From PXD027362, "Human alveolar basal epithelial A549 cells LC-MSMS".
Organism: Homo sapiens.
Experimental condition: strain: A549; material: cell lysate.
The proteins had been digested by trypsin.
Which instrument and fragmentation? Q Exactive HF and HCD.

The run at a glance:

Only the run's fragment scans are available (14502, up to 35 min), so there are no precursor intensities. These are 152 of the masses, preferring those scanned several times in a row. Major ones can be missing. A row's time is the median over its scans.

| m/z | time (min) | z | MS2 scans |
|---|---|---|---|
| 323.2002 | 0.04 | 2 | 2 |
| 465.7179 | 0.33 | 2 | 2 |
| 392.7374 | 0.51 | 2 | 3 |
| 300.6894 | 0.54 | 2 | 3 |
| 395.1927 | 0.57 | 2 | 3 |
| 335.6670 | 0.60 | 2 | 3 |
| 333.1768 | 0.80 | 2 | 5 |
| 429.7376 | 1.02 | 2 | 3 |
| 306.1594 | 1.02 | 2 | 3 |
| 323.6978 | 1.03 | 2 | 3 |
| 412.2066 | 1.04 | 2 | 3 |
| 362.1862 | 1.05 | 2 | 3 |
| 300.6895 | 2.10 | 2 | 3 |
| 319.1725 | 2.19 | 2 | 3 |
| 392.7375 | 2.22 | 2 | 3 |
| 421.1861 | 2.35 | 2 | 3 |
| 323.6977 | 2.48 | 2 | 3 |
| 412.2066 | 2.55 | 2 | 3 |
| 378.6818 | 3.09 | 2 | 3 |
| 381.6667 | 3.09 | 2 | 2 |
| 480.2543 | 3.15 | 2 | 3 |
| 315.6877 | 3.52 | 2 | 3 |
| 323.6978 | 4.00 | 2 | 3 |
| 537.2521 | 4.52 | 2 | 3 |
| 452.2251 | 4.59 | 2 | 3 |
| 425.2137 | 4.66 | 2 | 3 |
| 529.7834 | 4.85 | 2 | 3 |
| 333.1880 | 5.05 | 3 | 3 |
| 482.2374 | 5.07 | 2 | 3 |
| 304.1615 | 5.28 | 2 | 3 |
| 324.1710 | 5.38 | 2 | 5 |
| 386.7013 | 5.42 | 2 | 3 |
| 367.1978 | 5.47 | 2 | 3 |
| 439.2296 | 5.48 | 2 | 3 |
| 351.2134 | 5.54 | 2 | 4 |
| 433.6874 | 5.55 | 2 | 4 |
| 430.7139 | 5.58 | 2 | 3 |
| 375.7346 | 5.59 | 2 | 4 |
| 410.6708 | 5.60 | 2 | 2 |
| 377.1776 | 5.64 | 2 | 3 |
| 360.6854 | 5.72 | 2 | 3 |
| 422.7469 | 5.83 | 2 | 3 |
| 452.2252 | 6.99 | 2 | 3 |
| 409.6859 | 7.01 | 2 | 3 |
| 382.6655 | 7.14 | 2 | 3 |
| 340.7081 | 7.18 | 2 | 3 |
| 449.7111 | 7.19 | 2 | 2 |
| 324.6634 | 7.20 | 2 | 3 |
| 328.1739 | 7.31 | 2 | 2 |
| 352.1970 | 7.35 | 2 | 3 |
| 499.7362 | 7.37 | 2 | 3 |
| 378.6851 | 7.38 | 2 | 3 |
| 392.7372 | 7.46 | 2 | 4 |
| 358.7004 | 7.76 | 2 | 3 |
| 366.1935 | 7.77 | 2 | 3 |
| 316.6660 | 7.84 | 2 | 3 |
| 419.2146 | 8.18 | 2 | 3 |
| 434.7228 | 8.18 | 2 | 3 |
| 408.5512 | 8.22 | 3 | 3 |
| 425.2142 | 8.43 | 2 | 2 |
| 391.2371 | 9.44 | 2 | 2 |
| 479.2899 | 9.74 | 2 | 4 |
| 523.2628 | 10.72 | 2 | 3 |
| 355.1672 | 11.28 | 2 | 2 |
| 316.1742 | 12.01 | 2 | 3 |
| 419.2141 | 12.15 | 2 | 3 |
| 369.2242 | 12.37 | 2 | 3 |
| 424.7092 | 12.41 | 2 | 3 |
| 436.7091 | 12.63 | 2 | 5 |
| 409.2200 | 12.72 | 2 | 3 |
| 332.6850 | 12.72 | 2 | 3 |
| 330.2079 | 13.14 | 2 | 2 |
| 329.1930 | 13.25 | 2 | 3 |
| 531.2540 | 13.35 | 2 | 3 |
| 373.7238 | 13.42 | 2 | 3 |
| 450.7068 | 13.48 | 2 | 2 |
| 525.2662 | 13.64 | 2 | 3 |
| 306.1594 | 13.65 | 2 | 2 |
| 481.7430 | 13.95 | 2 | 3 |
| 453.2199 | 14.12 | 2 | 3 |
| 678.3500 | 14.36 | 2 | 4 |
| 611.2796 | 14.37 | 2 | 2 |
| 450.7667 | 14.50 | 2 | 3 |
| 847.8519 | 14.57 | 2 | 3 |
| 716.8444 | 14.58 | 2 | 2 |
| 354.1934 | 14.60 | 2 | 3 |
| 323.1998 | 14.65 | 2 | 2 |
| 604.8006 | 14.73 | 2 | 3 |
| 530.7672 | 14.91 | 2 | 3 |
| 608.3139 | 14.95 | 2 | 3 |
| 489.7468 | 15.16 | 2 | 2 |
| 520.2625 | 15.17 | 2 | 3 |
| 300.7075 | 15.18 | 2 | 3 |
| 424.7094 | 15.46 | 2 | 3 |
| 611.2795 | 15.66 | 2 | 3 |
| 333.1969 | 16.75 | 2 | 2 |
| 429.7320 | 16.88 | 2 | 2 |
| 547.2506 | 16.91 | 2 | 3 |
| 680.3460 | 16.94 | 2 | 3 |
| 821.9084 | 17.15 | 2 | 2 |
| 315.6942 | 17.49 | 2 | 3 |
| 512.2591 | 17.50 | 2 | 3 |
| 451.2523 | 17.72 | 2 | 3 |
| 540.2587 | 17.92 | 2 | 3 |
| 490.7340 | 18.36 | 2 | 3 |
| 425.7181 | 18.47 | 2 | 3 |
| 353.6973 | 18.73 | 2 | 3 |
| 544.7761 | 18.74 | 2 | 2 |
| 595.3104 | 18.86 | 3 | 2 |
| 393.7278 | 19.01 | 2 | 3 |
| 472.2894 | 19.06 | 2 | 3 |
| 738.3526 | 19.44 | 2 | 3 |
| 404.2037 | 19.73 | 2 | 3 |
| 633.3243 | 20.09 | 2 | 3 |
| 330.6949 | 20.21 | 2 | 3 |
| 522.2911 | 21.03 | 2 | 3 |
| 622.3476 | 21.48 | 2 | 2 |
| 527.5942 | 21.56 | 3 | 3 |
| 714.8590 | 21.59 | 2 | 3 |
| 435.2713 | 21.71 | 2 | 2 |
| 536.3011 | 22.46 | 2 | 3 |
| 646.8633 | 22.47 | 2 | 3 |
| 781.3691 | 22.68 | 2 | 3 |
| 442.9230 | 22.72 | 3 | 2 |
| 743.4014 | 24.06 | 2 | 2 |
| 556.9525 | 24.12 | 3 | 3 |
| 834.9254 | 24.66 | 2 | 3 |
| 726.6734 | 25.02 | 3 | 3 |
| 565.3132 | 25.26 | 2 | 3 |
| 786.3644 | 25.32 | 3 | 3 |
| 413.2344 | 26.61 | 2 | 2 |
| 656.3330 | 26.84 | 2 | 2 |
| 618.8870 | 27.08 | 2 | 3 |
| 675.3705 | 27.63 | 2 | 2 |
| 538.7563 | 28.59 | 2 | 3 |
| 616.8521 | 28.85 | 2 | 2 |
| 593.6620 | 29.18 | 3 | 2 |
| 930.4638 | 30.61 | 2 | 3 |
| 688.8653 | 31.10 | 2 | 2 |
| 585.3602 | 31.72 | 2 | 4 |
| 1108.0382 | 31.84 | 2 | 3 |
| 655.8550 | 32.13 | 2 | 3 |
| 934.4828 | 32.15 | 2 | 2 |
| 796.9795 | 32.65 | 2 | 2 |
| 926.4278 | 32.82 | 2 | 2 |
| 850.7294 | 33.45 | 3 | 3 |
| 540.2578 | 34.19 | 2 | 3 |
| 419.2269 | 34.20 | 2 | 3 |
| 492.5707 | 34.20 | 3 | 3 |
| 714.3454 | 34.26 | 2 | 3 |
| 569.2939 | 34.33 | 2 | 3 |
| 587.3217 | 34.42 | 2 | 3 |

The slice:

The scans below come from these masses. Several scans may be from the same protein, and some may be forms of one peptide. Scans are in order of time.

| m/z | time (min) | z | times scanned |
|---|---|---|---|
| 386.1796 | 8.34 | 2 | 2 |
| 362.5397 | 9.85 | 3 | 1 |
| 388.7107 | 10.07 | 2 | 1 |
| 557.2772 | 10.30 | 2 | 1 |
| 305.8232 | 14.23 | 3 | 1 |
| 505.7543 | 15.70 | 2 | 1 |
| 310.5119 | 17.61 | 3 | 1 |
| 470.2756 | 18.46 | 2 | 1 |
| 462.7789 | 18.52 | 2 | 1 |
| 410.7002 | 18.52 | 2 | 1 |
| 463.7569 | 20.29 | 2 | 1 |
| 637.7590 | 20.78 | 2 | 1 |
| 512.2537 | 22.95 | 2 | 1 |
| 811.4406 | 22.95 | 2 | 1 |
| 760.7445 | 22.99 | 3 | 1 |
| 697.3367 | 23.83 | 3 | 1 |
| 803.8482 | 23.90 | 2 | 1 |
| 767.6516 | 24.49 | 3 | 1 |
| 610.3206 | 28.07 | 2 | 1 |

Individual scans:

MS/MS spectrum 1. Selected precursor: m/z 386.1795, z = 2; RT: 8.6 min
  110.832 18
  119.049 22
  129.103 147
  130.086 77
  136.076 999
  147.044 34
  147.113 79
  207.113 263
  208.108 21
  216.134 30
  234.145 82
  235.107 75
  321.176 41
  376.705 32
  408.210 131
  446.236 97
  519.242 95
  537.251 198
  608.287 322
Candidate peptides:
1) YAESSSK	very strong, 99%
From: Ankycorbin (RAI14, Q9P0K7)
Identified fragments: 129.103 is y1-H2O; 130.086 is y1-NH3; 136.076 is immonium Y; 147.113 is y1; 207.113 is a2; 216.134 is y2-H2O; 234.145 is y2; 235.107 is b2; 321.176 is y3; 408.210 is y4; 519.242 is y5-H2O; 537.251 is y5; 608.287 is y6

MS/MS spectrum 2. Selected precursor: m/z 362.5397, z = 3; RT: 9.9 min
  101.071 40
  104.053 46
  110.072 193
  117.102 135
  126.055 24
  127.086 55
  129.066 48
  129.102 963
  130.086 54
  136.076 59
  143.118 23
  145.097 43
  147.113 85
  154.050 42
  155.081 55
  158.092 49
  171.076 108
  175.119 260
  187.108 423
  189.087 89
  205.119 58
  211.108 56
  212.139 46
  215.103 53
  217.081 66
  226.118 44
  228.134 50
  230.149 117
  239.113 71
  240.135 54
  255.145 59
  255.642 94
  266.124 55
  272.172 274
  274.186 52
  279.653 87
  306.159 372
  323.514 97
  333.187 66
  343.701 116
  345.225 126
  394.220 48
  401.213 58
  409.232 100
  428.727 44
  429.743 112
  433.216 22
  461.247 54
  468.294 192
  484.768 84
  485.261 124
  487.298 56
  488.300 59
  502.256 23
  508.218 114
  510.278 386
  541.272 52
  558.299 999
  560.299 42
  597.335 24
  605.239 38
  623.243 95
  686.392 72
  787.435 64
Candidate peptides:
1) VQATKPQASR	very strong, 99%
From: pre-rRNA 2'-O-ribose RNA methyltransferase FTSJ3 (FTSJ3, Q8IY81)
Identified fragments: 101.071 is immonium Q; 158.092 is y1-NH3; 175.119 is y1; 211.108 is b2-NH3; 228.134 is b2; 279.653 is y5++; 333.187 is y3; 343.701 is y6++; 394.220 is y7++; 429.743 is y8++; 461.247 is y4; 484.768 is y9-H2O++; 485.261 is y9-NH3++; 541.272 is y5-NH3; 558.299 is y5; 686.392 is y6; 787.435 is y7

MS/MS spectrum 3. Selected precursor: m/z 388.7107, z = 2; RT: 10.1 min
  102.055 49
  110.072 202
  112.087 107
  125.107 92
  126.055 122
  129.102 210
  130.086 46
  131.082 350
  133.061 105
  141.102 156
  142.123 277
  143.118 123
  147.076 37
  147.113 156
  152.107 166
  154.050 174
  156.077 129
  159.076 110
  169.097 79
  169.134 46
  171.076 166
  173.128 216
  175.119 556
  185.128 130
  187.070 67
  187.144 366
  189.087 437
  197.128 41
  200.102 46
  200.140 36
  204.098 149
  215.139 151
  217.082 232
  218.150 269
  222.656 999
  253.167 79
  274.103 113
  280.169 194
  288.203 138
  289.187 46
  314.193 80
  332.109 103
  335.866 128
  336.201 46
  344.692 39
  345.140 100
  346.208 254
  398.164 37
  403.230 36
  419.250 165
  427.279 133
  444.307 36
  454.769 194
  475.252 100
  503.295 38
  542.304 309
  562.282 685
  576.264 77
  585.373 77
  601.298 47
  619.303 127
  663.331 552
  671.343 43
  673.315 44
Candidate peptides:
1) LTSEGAAK	very strong, 99%
From: Centromere protein V (CENPV, Q7Z7K6)
Identified fragments: 102.055 is immonium E; 129.102 is y1-H2O; 130.086 is y1-NH3; 147.113 is y1; 187.144 is a2; 197.128 is b2-H2O; 200.102 is GAA internal; 200.140 is y2-H2O; 215.139 is b2; 218.150 is y2; 274.103 is SEG internal; 289.187 is y3; 345.140 is SEGA internal; 346.208 is y4; 475.252 is y5; 562.282 is y6; 663.331 is y7

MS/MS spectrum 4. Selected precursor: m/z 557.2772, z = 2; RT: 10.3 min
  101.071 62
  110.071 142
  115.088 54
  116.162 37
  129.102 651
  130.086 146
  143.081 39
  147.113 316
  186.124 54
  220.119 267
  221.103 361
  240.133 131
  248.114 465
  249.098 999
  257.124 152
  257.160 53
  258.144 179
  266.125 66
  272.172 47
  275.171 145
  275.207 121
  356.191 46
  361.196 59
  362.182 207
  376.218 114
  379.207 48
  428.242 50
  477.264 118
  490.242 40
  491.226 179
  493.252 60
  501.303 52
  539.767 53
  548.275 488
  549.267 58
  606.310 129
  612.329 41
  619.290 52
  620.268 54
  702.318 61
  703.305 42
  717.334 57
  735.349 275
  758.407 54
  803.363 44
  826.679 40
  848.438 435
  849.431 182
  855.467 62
Candidate peptides:
1) QHLEETTQK	strong, 90%
From: Nucleoprotein TPR (TPR, P12270)
Identified fragments: 101.071 is a1; 110.071 is immonium H; 129.102 is y1-H2O; 130.086 is y1-NH3; 147.113 is y1; 248.114 is b2-H2O; 249.098 is b2-NH3; 257.160 is y2-H2O; 258.144 is y2-NH3; 266.125 is b2; 275.171 is y2; 361.196 is b3-H2O; 362.182 is b3-NH3; 376.218 is y3; 379.207 is b3; 477.264 is y4; 490.242 is b4-H2O; 491.226 is b4-NH3; 493.252 is y8++; 548.275 is precursor-H2O++; 606.310 is y5; 619.290 is b5-H2O; 620.268 is b5-NH3; 717.334 is y6-H2O; 735.349 is y6; 848.438 is y7

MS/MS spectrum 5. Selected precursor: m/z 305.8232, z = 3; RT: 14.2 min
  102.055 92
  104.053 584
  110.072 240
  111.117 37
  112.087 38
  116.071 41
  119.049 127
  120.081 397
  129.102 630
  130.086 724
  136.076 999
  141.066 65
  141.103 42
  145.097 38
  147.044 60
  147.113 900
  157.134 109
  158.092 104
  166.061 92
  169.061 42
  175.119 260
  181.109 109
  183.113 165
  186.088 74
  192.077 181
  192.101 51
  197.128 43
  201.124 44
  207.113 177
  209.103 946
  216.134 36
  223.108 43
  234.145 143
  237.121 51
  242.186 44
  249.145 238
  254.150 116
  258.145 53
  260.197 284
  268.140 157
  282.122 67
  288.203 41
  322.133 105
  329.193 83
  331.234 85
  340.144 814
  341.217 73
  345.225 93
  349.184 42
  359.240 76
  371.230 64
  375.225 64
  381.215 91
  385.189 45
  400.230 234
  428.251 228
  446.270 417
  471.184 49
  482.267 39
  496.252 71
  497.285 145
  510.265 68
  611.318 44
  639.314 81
Candidate peptides:
1) AHMMNAIK	very strong, 99%
From: Probable rRNA-processing protein EBP2 (EBNA1BP2, Q99848)
Identified fragments: 104.053 is immonium M; 110.072 is immonium H; 129.102 is y1-H2O; 130.086 is y1-NH3; 147.113 is y1; 158.092 is NA-CO internal; 181.109 is a2; 186.088 is NA internal; 209.103 is b2; 242.186 is y2-H2O; 260.197 is y2; 322.133 is b3-H2O; 331.234 is y3; 340.144 is b3; 428.251 is y4-NH3; 471.184 is b4

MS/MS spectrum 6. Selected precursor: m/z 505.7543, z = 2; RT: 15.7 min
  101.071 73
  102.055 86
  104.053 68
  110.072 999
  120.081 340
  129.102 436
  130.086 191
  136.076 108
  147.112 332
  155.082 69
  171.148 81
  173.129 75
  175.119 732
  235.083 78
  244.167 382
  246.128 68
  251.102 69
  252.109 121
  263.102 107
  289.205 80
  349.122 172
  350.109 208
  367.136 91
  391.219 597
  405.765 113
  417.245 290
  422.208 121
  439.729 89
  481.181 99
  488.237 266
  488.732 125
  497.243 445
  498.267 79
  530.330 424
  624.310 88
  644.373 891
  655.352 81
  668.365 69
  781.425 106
Candidate peptides:
1) DNHNLIER	very strong, 99%
From: Transcription factor E3 (TFE3, P19532) (or a close relative)
Identified fragments: 102.055 is immonium E; 110.072 is immonium H; 175.119 is y1; 252.109 is NH internal; 349.122 is b3-H2O; 350.109 is b3-NH3; 367.136 is b3; 391.219 is y6++; 417.245 is y3; 439.729 is y7-NH3++; 481.181 is b4; 497.243 is precursor-NH3++; 530.330 is y4; 644.373 is y5; 781.425 is y6

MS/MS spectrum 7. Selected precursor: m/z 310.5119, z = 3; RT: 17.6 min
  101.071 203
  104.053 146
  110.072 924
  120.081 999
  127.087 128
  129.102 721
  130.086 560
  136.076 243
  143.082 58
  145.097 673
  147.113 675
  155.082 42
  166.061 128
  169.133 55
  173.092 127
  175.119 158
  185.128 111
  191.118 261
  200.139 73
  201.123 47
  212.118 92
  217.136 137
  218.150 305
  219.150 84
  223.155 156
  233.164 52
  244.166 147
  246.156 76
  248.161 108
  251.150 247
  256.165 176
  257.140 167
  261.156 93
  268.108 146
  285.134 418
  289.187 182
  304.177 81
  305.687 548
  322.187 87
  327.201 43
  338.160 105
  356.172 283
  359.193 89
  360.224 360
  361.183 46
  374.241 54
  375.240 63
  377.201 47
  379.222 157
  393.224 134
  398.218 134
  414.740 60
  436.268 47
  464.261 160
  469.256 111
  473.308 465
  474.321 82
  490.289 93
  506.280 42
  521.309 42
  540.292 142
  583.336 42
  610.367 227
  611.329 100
Candidate peptides:
1) TAFHLAAAK	very strong, 99%
From: Ankycorbin (RAI14, Q9P0K7)
Identified fragments: 110.072 is immonium H; 120.081 is immonium F; 129.102 is y1-H2O; 130.086 is y1-NH3; 143.082 is AA internal; 145.097 is y3++; 147.113 is y1; 155.082 is b2-H2O; 173.092 is b2; 185.128 is LA internal; 200.139 is y2-H2O; 201.123 is y2-NH3; 218.150 is y2; 223.155 is HL-CO internal; 251.150 is HL internal; 256.165 is LAA internal; 257.140 is FH-CO internal; 285.134 is FH internal; 289.187 is y3; 305.687 is y6++; 322.187 is HLA internal; 327.201 is LAAA internal; 356.172 is AFH internal; 360.224 is y4; 379.222 is y7++; 393.224 is HLAA internal; 398.218 is FHL internal; 414.740 is y8++; 469.256 is AFHL internal; 473.308 is y5; 610.367 is y6

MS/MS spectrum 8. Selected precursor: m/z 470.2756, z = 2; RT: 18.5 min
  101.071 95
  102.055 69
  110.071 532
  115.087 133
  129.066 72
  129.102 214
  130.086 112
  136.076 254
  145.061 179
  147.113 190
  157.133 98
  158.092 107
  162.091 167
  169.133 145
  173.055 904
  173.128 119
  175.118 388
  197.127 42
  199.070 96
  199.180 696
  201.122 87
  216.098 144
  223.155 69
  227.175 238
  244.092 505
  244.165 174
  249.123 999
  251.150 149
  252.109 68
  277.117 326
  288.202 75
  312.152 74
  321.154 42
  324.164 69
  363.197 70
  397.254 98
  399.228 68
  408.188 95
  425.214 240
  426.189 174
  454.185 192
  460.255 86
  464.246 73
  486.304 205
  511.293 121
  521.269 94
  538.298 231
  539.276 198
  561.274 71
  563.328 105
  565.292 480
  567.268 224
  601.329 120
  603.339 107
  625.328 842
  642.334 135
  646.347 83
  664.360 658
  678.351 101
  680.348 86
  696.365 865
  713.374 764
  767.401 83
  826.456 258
Candidate peptides:
1) ILAMNHLK	very strong, 99%
From: HEAT repeat-containing protein 1 (HEATR1, Q9H583)
Identified fragments: 110.071 is immonium H; 129.102 is y1-H2O; 130.086 is y1-NH3; 147.113 is y1; 199.180 is a2; 227.175 is b2; 397.254 is y3; 454.185 is AMNH internal; 511.293 is y4; 642.334 is y5; 680.348 is b6; 713.374 is y6; 826.456 is y7

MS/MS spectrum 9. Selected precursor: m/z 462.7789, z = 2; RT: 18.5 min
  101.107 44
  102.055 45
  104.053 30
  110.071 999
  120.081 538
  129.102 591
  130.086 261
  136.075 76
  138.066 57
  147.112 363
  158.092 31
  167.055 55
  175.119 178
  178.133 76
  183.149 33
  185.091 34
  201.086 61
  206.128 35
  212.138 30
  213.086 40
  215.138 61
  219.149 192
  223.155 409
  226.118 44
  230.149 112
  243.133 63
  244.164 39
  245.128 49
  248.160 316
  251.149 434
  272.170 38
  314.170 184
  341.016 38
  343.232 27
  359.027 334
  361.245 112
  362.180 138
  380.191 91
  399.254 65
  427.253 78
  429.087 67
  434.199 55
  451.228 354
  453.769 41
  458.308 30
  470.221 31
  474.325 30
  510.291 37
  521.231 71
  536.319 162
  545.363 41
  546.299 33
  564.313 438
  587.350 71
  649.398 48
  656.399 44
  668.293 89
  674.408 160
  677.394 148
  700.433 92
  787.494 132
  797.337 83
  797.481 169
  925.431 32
Candidate peptides:
1) HLEAILTK	very strong, 99%
From: HEAT repeat-containing protein 1 (HEATR1, Q9H583)
Identified fragments: 101.107 is immonium K; 102.055 is immonium E; 110.071 is immonium H; 129.102 is y1-H2O; 130.086 is y1-NH3; 147.112 is y1; 201.086 is EA internal; 215.138 is LT internal; 223.155 is a2; 226.118 is b4++; 230.149 is y2-H2O; 243.133 is LE internal; 248.160 is y2; 251.149 is b2; 314.170 is LEA internal; 343.232 is y3-H2O; 361.245 is y3; 362.180 is b3-H2O; 380.191 is b3; 427.253 is LEAI internal; 451.228 is b4; 453.769 is precursor-H2O++; 474.325 is y4; 536.319 is a5; 545.363 is y5; 546.299 is b5-H2O; 564.313 is b5; 649.398 is a6; 656.399 is y6-H2O; 674.408 is y6; 677.394 is b6; 787.494 is y7

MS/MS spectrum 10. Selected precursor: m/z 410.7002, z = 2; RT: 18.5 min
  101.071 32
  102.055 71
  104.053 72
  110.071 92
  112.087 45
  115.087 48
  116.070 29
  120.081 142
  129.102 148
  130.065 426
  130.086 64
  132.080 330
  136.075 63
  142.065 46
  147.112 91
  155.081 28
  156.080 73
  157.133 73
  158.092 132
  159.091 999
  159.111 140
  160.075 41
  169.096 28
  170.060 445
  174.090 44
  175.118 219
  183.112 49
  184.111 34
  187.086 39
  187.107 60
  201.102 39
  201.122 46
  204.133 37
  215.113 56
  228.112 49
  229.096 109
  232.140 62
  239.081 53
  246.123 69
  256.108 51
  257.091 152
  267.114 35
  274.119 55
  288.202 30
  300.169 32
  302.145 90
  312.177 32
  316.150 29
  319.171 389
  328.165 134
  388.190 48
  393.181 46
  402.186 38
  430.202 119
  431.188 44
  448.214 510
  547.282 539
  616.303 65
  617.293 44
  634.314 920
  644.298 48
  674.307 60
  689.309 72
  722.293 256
Candidate peptides:
1) WSVESGR	very strong, 99%
From: U3 small nucleolar RNA-interacting protein 2 (RRP9, O43818)
Identified fragments: 102.055 is immonium E; 112.087 is immonium R-NH3; 158.092 is y1-NH3; 159.091 is immonium W; 159.111 is SV-CO internal; 169.096 is SV-H2O internal; 175.118 is y1; 187.107 is SV internal; 215.113 is y2-NH3; 232.140 is y2; 246.123 is a2; 256.108 is b2-H2O; 274.119 is b2; 302.145 is y3-NH3; 316.150 is SVE internal; 319.171 is y3; 402.186 is precursor-NH3++; 430.202 is y4-H2O; 431.188 is y4-NH3; 448.214 is y4; 547.282 is y5; 616.303 is y6-H2O; 617.293 is y6-NH3; 634.314 is y6

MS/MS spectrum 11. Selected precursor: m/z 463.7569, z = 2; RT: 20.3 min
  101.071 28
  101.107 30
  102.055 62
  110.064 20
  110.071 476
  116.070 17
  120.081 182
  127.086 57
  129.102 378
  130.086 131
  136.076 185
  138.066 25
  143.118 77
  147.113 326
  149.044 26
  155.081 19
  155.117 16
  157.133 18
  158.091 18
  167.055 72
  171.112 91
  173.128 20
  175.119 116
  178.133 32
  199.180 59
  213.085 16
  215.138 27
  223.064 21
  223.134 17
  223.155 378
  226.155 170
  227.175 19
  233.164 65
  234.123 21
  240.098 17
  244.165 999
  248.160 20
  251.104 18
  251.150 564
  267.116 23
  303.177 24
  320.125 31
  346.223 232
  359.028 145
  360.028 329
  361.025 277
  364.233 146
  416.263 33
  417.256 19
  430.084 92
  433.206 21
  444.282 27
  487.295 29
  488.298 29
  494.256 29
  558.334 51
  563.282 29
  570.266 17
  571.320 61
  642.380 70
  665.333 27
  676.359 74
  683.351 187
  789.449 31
Candidate peptides:
1) HLIFGDPK	very strong, 99%
From: Non-structural maintenance of chromosomes element 3 homolog (NSMCE3, Q96MG7)
Identified fragments: 101.107 is immonium K; 110.071 is immonium H; 120.081 is immonium F; 129.102 is y1-H2O; 130.086 is y1-NH3; 147.113 is y1; 199.180 is LI-CO internal; 213.085 is DP internal; 223.155 is a2; 226.155 is y2-H2O; 227.175 is LI internal; 244.165 is y2; 251.150 is b2; 320.125 is FGD internal; 346.223 is b3-H2O; 364.233 is b3; 433.206 is IFGD internal; 563.282 is y5; 665.333 is b6-H2O; 676.359 is y6; 683.351 is b6; 789.449 is y7

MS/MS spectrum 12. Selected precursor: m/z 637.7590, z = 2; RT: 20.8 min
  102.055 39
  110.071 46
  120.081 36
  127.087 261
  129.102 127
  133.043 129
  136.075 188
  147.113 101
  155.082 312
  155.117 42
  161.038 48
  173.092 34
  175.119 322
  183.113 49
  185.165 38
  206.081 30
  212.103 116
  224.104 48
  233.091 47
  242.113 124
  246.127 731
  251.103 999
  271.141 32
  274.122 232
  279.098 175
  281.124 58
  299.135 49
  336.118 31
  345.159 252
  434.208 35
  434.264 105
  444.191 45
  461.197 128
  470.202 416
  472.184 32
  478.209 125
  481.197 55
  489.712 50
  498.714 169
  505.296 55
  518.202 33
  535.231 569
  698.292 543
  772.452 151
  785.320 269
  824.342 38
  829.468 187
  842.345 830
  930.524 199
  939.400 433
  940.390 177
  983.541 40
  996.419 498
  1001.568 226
Candidate peptides:
1) DYGPGSYGGMDR	very strong, 99%
From: DBIRD complex subunit ZNF326 (ZNF326, Q5BKZ1)
Identified fragments: 127.087 is GP-CO internal; 136.075 is immonium Y; 155.082 is GP internal; 175.119 is y1; 212.103 is GPG internal; 224.104 is PGS-H2O internal; 242.113 is PGS internal; 251.103 is a2; 279.098 is b2; 299.135 is GPGS internal; 336.118 is b3; 461.197 is y9-H2O++; 470.202 is y9++; 472.184 is b5-H2O; 478.209 is y4; 489.712 is y10-H2O++; 498.714 is y10++; 518.202 is y5-NH3; 535.231 is y5; 698.292 is y6; 785.320 is y7; 824.342 is y8-H2O; 842.345 is y8; 939.400 is y9; 996.419 is y10

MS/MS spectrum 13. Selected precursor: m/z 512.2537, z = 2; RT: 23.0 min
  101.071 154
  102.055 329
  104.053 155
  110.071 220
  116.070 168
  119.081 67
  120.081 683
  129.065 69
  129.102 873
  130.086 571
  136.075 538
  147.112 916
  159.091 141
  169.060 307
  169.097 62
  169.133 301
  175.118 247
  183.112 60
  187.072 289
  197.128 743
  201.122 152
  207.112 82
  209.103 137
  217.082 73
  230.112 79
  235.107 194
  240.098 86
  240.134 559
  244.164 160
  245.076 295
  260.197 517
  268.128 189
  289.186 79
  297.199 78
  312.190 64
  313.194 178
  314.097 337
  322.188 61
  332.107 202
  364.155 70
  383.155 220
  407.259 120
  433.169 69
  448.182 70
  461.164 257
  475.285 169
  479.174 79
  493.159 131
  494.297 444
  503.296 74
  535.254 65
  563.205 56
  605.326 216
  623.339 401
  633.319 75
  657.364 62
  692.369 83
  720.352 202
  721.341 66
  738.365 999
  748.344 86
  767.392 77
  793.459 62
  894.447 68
Candidate peptides:
1) EGVDESFIK	very strong, 99%
From: HEAT repeat-containing protein 1 (HEATR1, Q9H583)
Identified fragments: 102.055 is a1; 120.081 is immonium F; 129.102 is y1-H2O; 130.086 is y1-NH3; 147.112 is y1; 169.060 is b2-H2O; 187.072 is b2; 207.112 is SF-CO internal; 217.082 is ES internal; 235.107 is SF internal; 245.076 is DE internal; 260.197 is y2; 268.128 is b3-H2O; 314.097 is DES-H2O internal; 332.107 is DES internal; 383.155 is b4-H2O; 479.174 is DESF internal; 494.297 is y4; 605.326 is y5-H2O; 623.339 is y5; 720.352 is y6-H2O; 721.341 is y6-NH3; 738.365 is y6; 894.447 is y8

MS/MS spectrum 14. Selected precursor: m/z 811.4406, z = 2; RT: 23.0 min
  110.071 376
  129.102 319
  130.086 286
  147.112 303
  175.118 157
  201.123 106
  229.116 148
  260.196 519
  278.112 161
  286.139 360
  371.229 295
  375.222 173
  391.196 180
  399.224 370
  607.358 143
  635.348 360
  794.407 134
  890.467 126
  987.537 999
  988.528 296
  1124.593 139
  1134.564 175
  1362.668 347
Candidate peptides:
1) VEGIVHPTTAEIDLK	very strong, 99%
From: Core histone macro-H2A.2 (MACROH2A2, Q9P0M6)
Identified fragments: 110.071 is immonium H; 129.102 is y1-H2O; 130.086 is y1-NH3; 147.112 is y1; 201.123 is a2; 229.116 is b2; 260.196 is y2; 286.139 is b3; 371.229 is a4; 375.222 is y3; 399.224 is b4; 607.358 is a6; 635.348 is b6; 890.467 is y8; 987.537 is y9; 1124.593 is y10; 1134.564 is b11; 1362.668 is b13

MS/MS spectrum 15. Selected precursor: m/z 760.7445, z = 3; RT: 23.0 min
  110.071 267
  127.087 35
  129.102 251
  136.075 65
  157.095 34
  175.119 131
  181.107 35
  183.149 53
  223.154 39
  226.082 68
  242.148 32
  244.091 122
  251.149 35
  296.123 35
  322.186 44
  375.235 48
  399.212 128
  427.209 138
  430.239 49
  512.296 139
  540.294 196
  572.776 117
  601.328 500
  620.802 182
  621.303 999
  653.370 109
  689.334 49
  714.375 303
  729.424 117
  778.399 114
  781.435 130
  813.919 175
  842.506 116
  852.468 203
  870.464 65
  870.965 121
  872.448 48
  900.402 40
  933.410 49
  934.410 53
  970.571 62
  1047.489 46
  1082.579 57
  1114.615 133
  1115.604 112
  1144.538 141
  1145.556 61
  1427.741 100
Candidate peptides: unassigned

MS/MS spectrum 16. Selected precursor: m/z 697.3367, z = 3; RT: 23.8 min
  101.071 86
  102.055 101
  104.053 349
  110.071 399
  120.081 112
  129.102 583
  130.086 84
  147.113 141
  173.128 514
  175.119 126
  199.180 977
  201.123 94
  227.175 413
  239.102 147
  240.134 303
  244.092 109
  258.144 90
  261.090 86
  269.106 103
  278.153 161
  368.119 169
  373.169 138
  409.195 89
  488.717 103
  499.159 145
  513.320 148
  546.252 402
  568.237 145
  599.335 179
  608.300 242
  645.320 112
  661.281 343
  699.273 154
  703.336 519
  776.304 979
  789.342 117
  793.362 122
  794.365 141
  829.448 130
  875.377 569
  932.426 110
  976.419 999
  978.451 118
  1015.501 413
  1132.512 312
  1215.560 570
Candidate peptides:
1) IIEKDVMEGVTVDDHMMK	very strong, 99%
From: DBIRD complex subunit ZNF326 (ZNF326, Q5BKZ1)
Identified fragments: 102.055 is immonium E; 104.053 is immonium M; 110.071 is immonium H; 129.102 is y1-H2O; 130.086 is y1-NH3; 147.113 is y1; 173.128 is VT-CO internal; 199.180 is a2; 201.123 is VT internal; 227.175 is b2; 240.134 is EK-H2O internal; 258.144 is EK internal; 261.090 is ME internal; 269.106 is HM internal; 278.153 is y2; 368.119 is DDH internal; 373.169 is EKD internal; 409.195 is y3; 488.717 is y8++; 499.159 is DDHM internal; 546.252 is y4; 599.335 is b5; 661.281 is y5; 776.304 is y6; 829.448 is b7; 875.377 is y7; 932.426 is y16++; 976.419 is y8; 1015.501 is b9; 1132.512 is y10

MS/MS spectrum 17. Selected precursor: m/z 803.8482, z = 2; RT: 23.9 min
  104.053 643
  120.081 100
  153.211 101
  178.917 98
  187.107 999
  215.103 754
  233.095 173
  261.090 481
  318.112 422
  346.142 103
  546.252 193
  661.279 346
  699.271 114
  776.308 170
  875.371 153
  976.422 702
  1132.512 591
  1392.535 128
Compared with scan 16, this peptide measures about 483.31 Da lighter. The peaks in common include scan 16's y4, y5, y6, y7, y8 and y10. Shifted by that mass: scan 16's b7 to 346.142 (b3 here).
Candidate peptides:
1) DVMEGVTVDDHMMK	very strong, 99%
From: DBIRD complex subunit ZNF326 (ZNF326, Q5BKZ1)
Identified fragments: 104.053 is immonium M; 187.107 is a2; 215.103 is b2; 233.095 is ME-CO internal; 261.090 is ME internal; 318.112 is MEG internal; 346.142 is b3; 546.252 is y4; 661.279 is y5; 776.308 is y6; 875.371 is y7; 976.422 is y8; 1132.512 is y10

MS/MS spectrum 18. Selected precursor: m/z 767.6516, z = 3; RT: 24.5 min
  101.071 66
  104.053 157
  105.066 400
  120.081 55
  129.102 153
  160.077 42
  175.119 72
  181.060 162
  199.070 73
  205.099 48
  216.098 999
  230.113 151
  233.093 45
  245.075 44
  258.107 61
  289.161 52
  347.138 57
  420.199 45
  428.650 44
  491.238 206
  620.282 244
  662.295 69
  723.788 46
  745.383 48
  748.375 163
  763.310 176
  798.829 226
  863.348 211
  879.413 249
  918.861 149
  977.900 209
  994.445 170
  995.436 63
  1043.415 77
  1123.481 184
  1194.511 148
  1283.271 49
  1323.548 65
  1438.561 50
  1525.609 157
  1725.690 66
Candidate peptides:
1) SQMTQEASDEAEDMKEAMNR	very strong, 99%
From: Ankycorbin (RAI14, Q9P0K7)
Identified fragments: 101.071 is immonium Q; 104.053 is immonium M; 175.119 is y1; 199.070 is b2-NH3; 205.099 is MT-CO internal; 216.098 is b2; 230.113 is TQ internal; 233.093 is MT internal; 245.075 is DE internal; 258.107 is QE internal; 289.161 is y2; 347.138 is b3; 420.199 is y3; 491.238 is y4; 620.282 is y5; 662.295 is y11++; 748.375 is y6; 763.310 is y13++; 798.829 is y14++; 863.348 is b8; 879.413 is y7; 918.861 is y16-NH3++; 977.900 is y17++; 994.445 is y8; 1043.415 is y18++; 1123.481 is y9; 1194.511 is y10; 1323.548 is y11; 1438.561 is y12; 1525.609 is y13; 1725.690 is y15

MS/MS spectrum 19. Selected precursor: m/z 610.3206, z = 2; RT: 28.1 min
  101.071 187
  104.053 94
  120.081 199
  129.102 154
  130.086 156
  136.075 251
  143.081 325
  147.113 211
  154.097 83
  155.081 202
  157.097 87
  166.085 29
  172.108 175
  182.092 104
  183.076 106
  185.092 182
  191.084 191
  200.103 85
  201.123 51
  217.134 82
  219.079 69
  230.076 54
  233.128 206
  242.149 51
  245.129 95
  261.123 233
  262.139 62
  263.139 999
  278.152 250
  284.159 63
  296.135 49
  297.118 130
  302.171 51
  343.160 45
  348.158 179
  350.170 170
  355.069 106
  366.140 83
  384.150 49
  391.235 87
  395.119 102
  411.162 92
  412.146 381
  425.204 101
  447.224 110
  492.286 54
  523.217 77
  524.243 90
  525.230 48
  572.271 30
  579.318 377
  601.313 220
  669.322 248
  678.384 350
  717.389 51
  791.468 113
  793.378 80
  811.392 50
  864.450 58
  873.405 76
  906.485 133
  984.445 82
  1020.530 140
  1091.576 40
Candidate peptides:
1) QANDLVSTLMK	very strong, 99%
From: Unconventional myosin-Ie (MYO1E, Q12965)
Identified fragments: 101.071 is a1; 104.053 is immonium M; 129.102 is y1-H2O; 130.086 is y1-NH3; 147.113 is y1; 172.108 is a2; 182.092 is b2-H2O; 183.076 is b2-NH3; 200.103 is b2; 230.076 is ND internal; 245.129 is LM internal; 261.123 is y2-NH3; 278.152 is y2; 284.159 is STL-H2O internal; 296.135 is b3-H2O; 297.118 is b3-NH3; 302.171 is STL internal; 343.160 is NDL internal; 391.235 is y3; 411.162 is b4-H2O; 412.146 is b4-NH3; 492.286 is y4; 524.243 is b5-H2O; 525.230 is b5-NH3; 579.318 is y5; 601.313 is precursor-H2O++; 678.384 is y6; 791.468 is y7; 811.392 is b8-H2O; 1020.530 is y9; 1091.576 is y10

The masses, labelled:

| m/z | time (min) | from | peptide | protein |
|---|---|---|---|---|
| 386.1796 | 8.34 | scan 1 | YAESSSK | RAI14 |
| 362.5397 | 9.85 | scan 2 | VQATKPQASR | FTSJ3 |
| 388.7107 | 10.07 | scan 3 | LTSEGAAK | CENPV |
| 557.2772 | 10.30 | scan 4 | QHLEETTQK | TPR |
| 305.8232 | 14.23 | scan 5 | AHMMNAIK | EBNA1BP2 |
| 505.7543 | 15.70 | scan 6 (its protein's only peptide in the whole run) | DNHNLIER | TFE3 (or a close relative) (rests on one peptide) |
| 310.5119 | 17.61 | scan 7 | TAFHLAAAK | RAI14 |
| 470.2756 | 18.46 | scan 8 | ILAMNHLK | HEATR1 |
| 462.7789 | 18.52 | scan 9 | HLEAILTK | HEATR1 |
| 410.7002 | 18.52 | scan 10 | WSVESGR | RRP9 |
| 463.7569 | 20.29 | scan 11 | HLIFGDPK | NSMCE3 |
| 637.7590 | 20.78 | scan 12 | DYGPGSYGGMDR | ZNF326 |
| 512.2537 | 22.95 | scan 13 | EGVDESFIK | HEATR1 |
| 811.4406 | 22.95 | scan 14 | VEGIVHPTTAEIDLK | MACROH2A2 |
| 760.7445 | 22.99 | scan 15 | unknown | - |
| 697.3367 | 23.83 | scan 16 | IIEKDVMEGVTVDDHMMK | ZNF326 |
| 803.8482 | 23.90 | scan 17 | DVMEGVTVDDHMMK | ZNF326 |
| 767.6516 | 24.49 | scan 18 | SQMTQEASDEAEDMKEAMNR | RAI14 |
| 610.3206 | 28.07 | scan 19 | QANDLVSTLMK | MYO1E |

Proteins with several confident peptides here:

- Scans 1, 7 and 18: 3 peptides of Ankycorbin (RAI14, Q9P0K7). These scans cover residues 55-63, 617-636 and 869-875 of its 980 residues.
- Scans 8, 9 and 13: 3 peptides of HEAT repeat-containing protein 1 (HEATR1, Q9H583). These scans cover residues 378-385, 496-503 and 511-519 of its 2144 residues.
- Scans 12, 16 and 17: 3 peptides of DBIRD complex subunit ZNF326 (ZNF326, Q5BKZ1). These scans cover residues 25-36 and 384-401 of its 582 residues.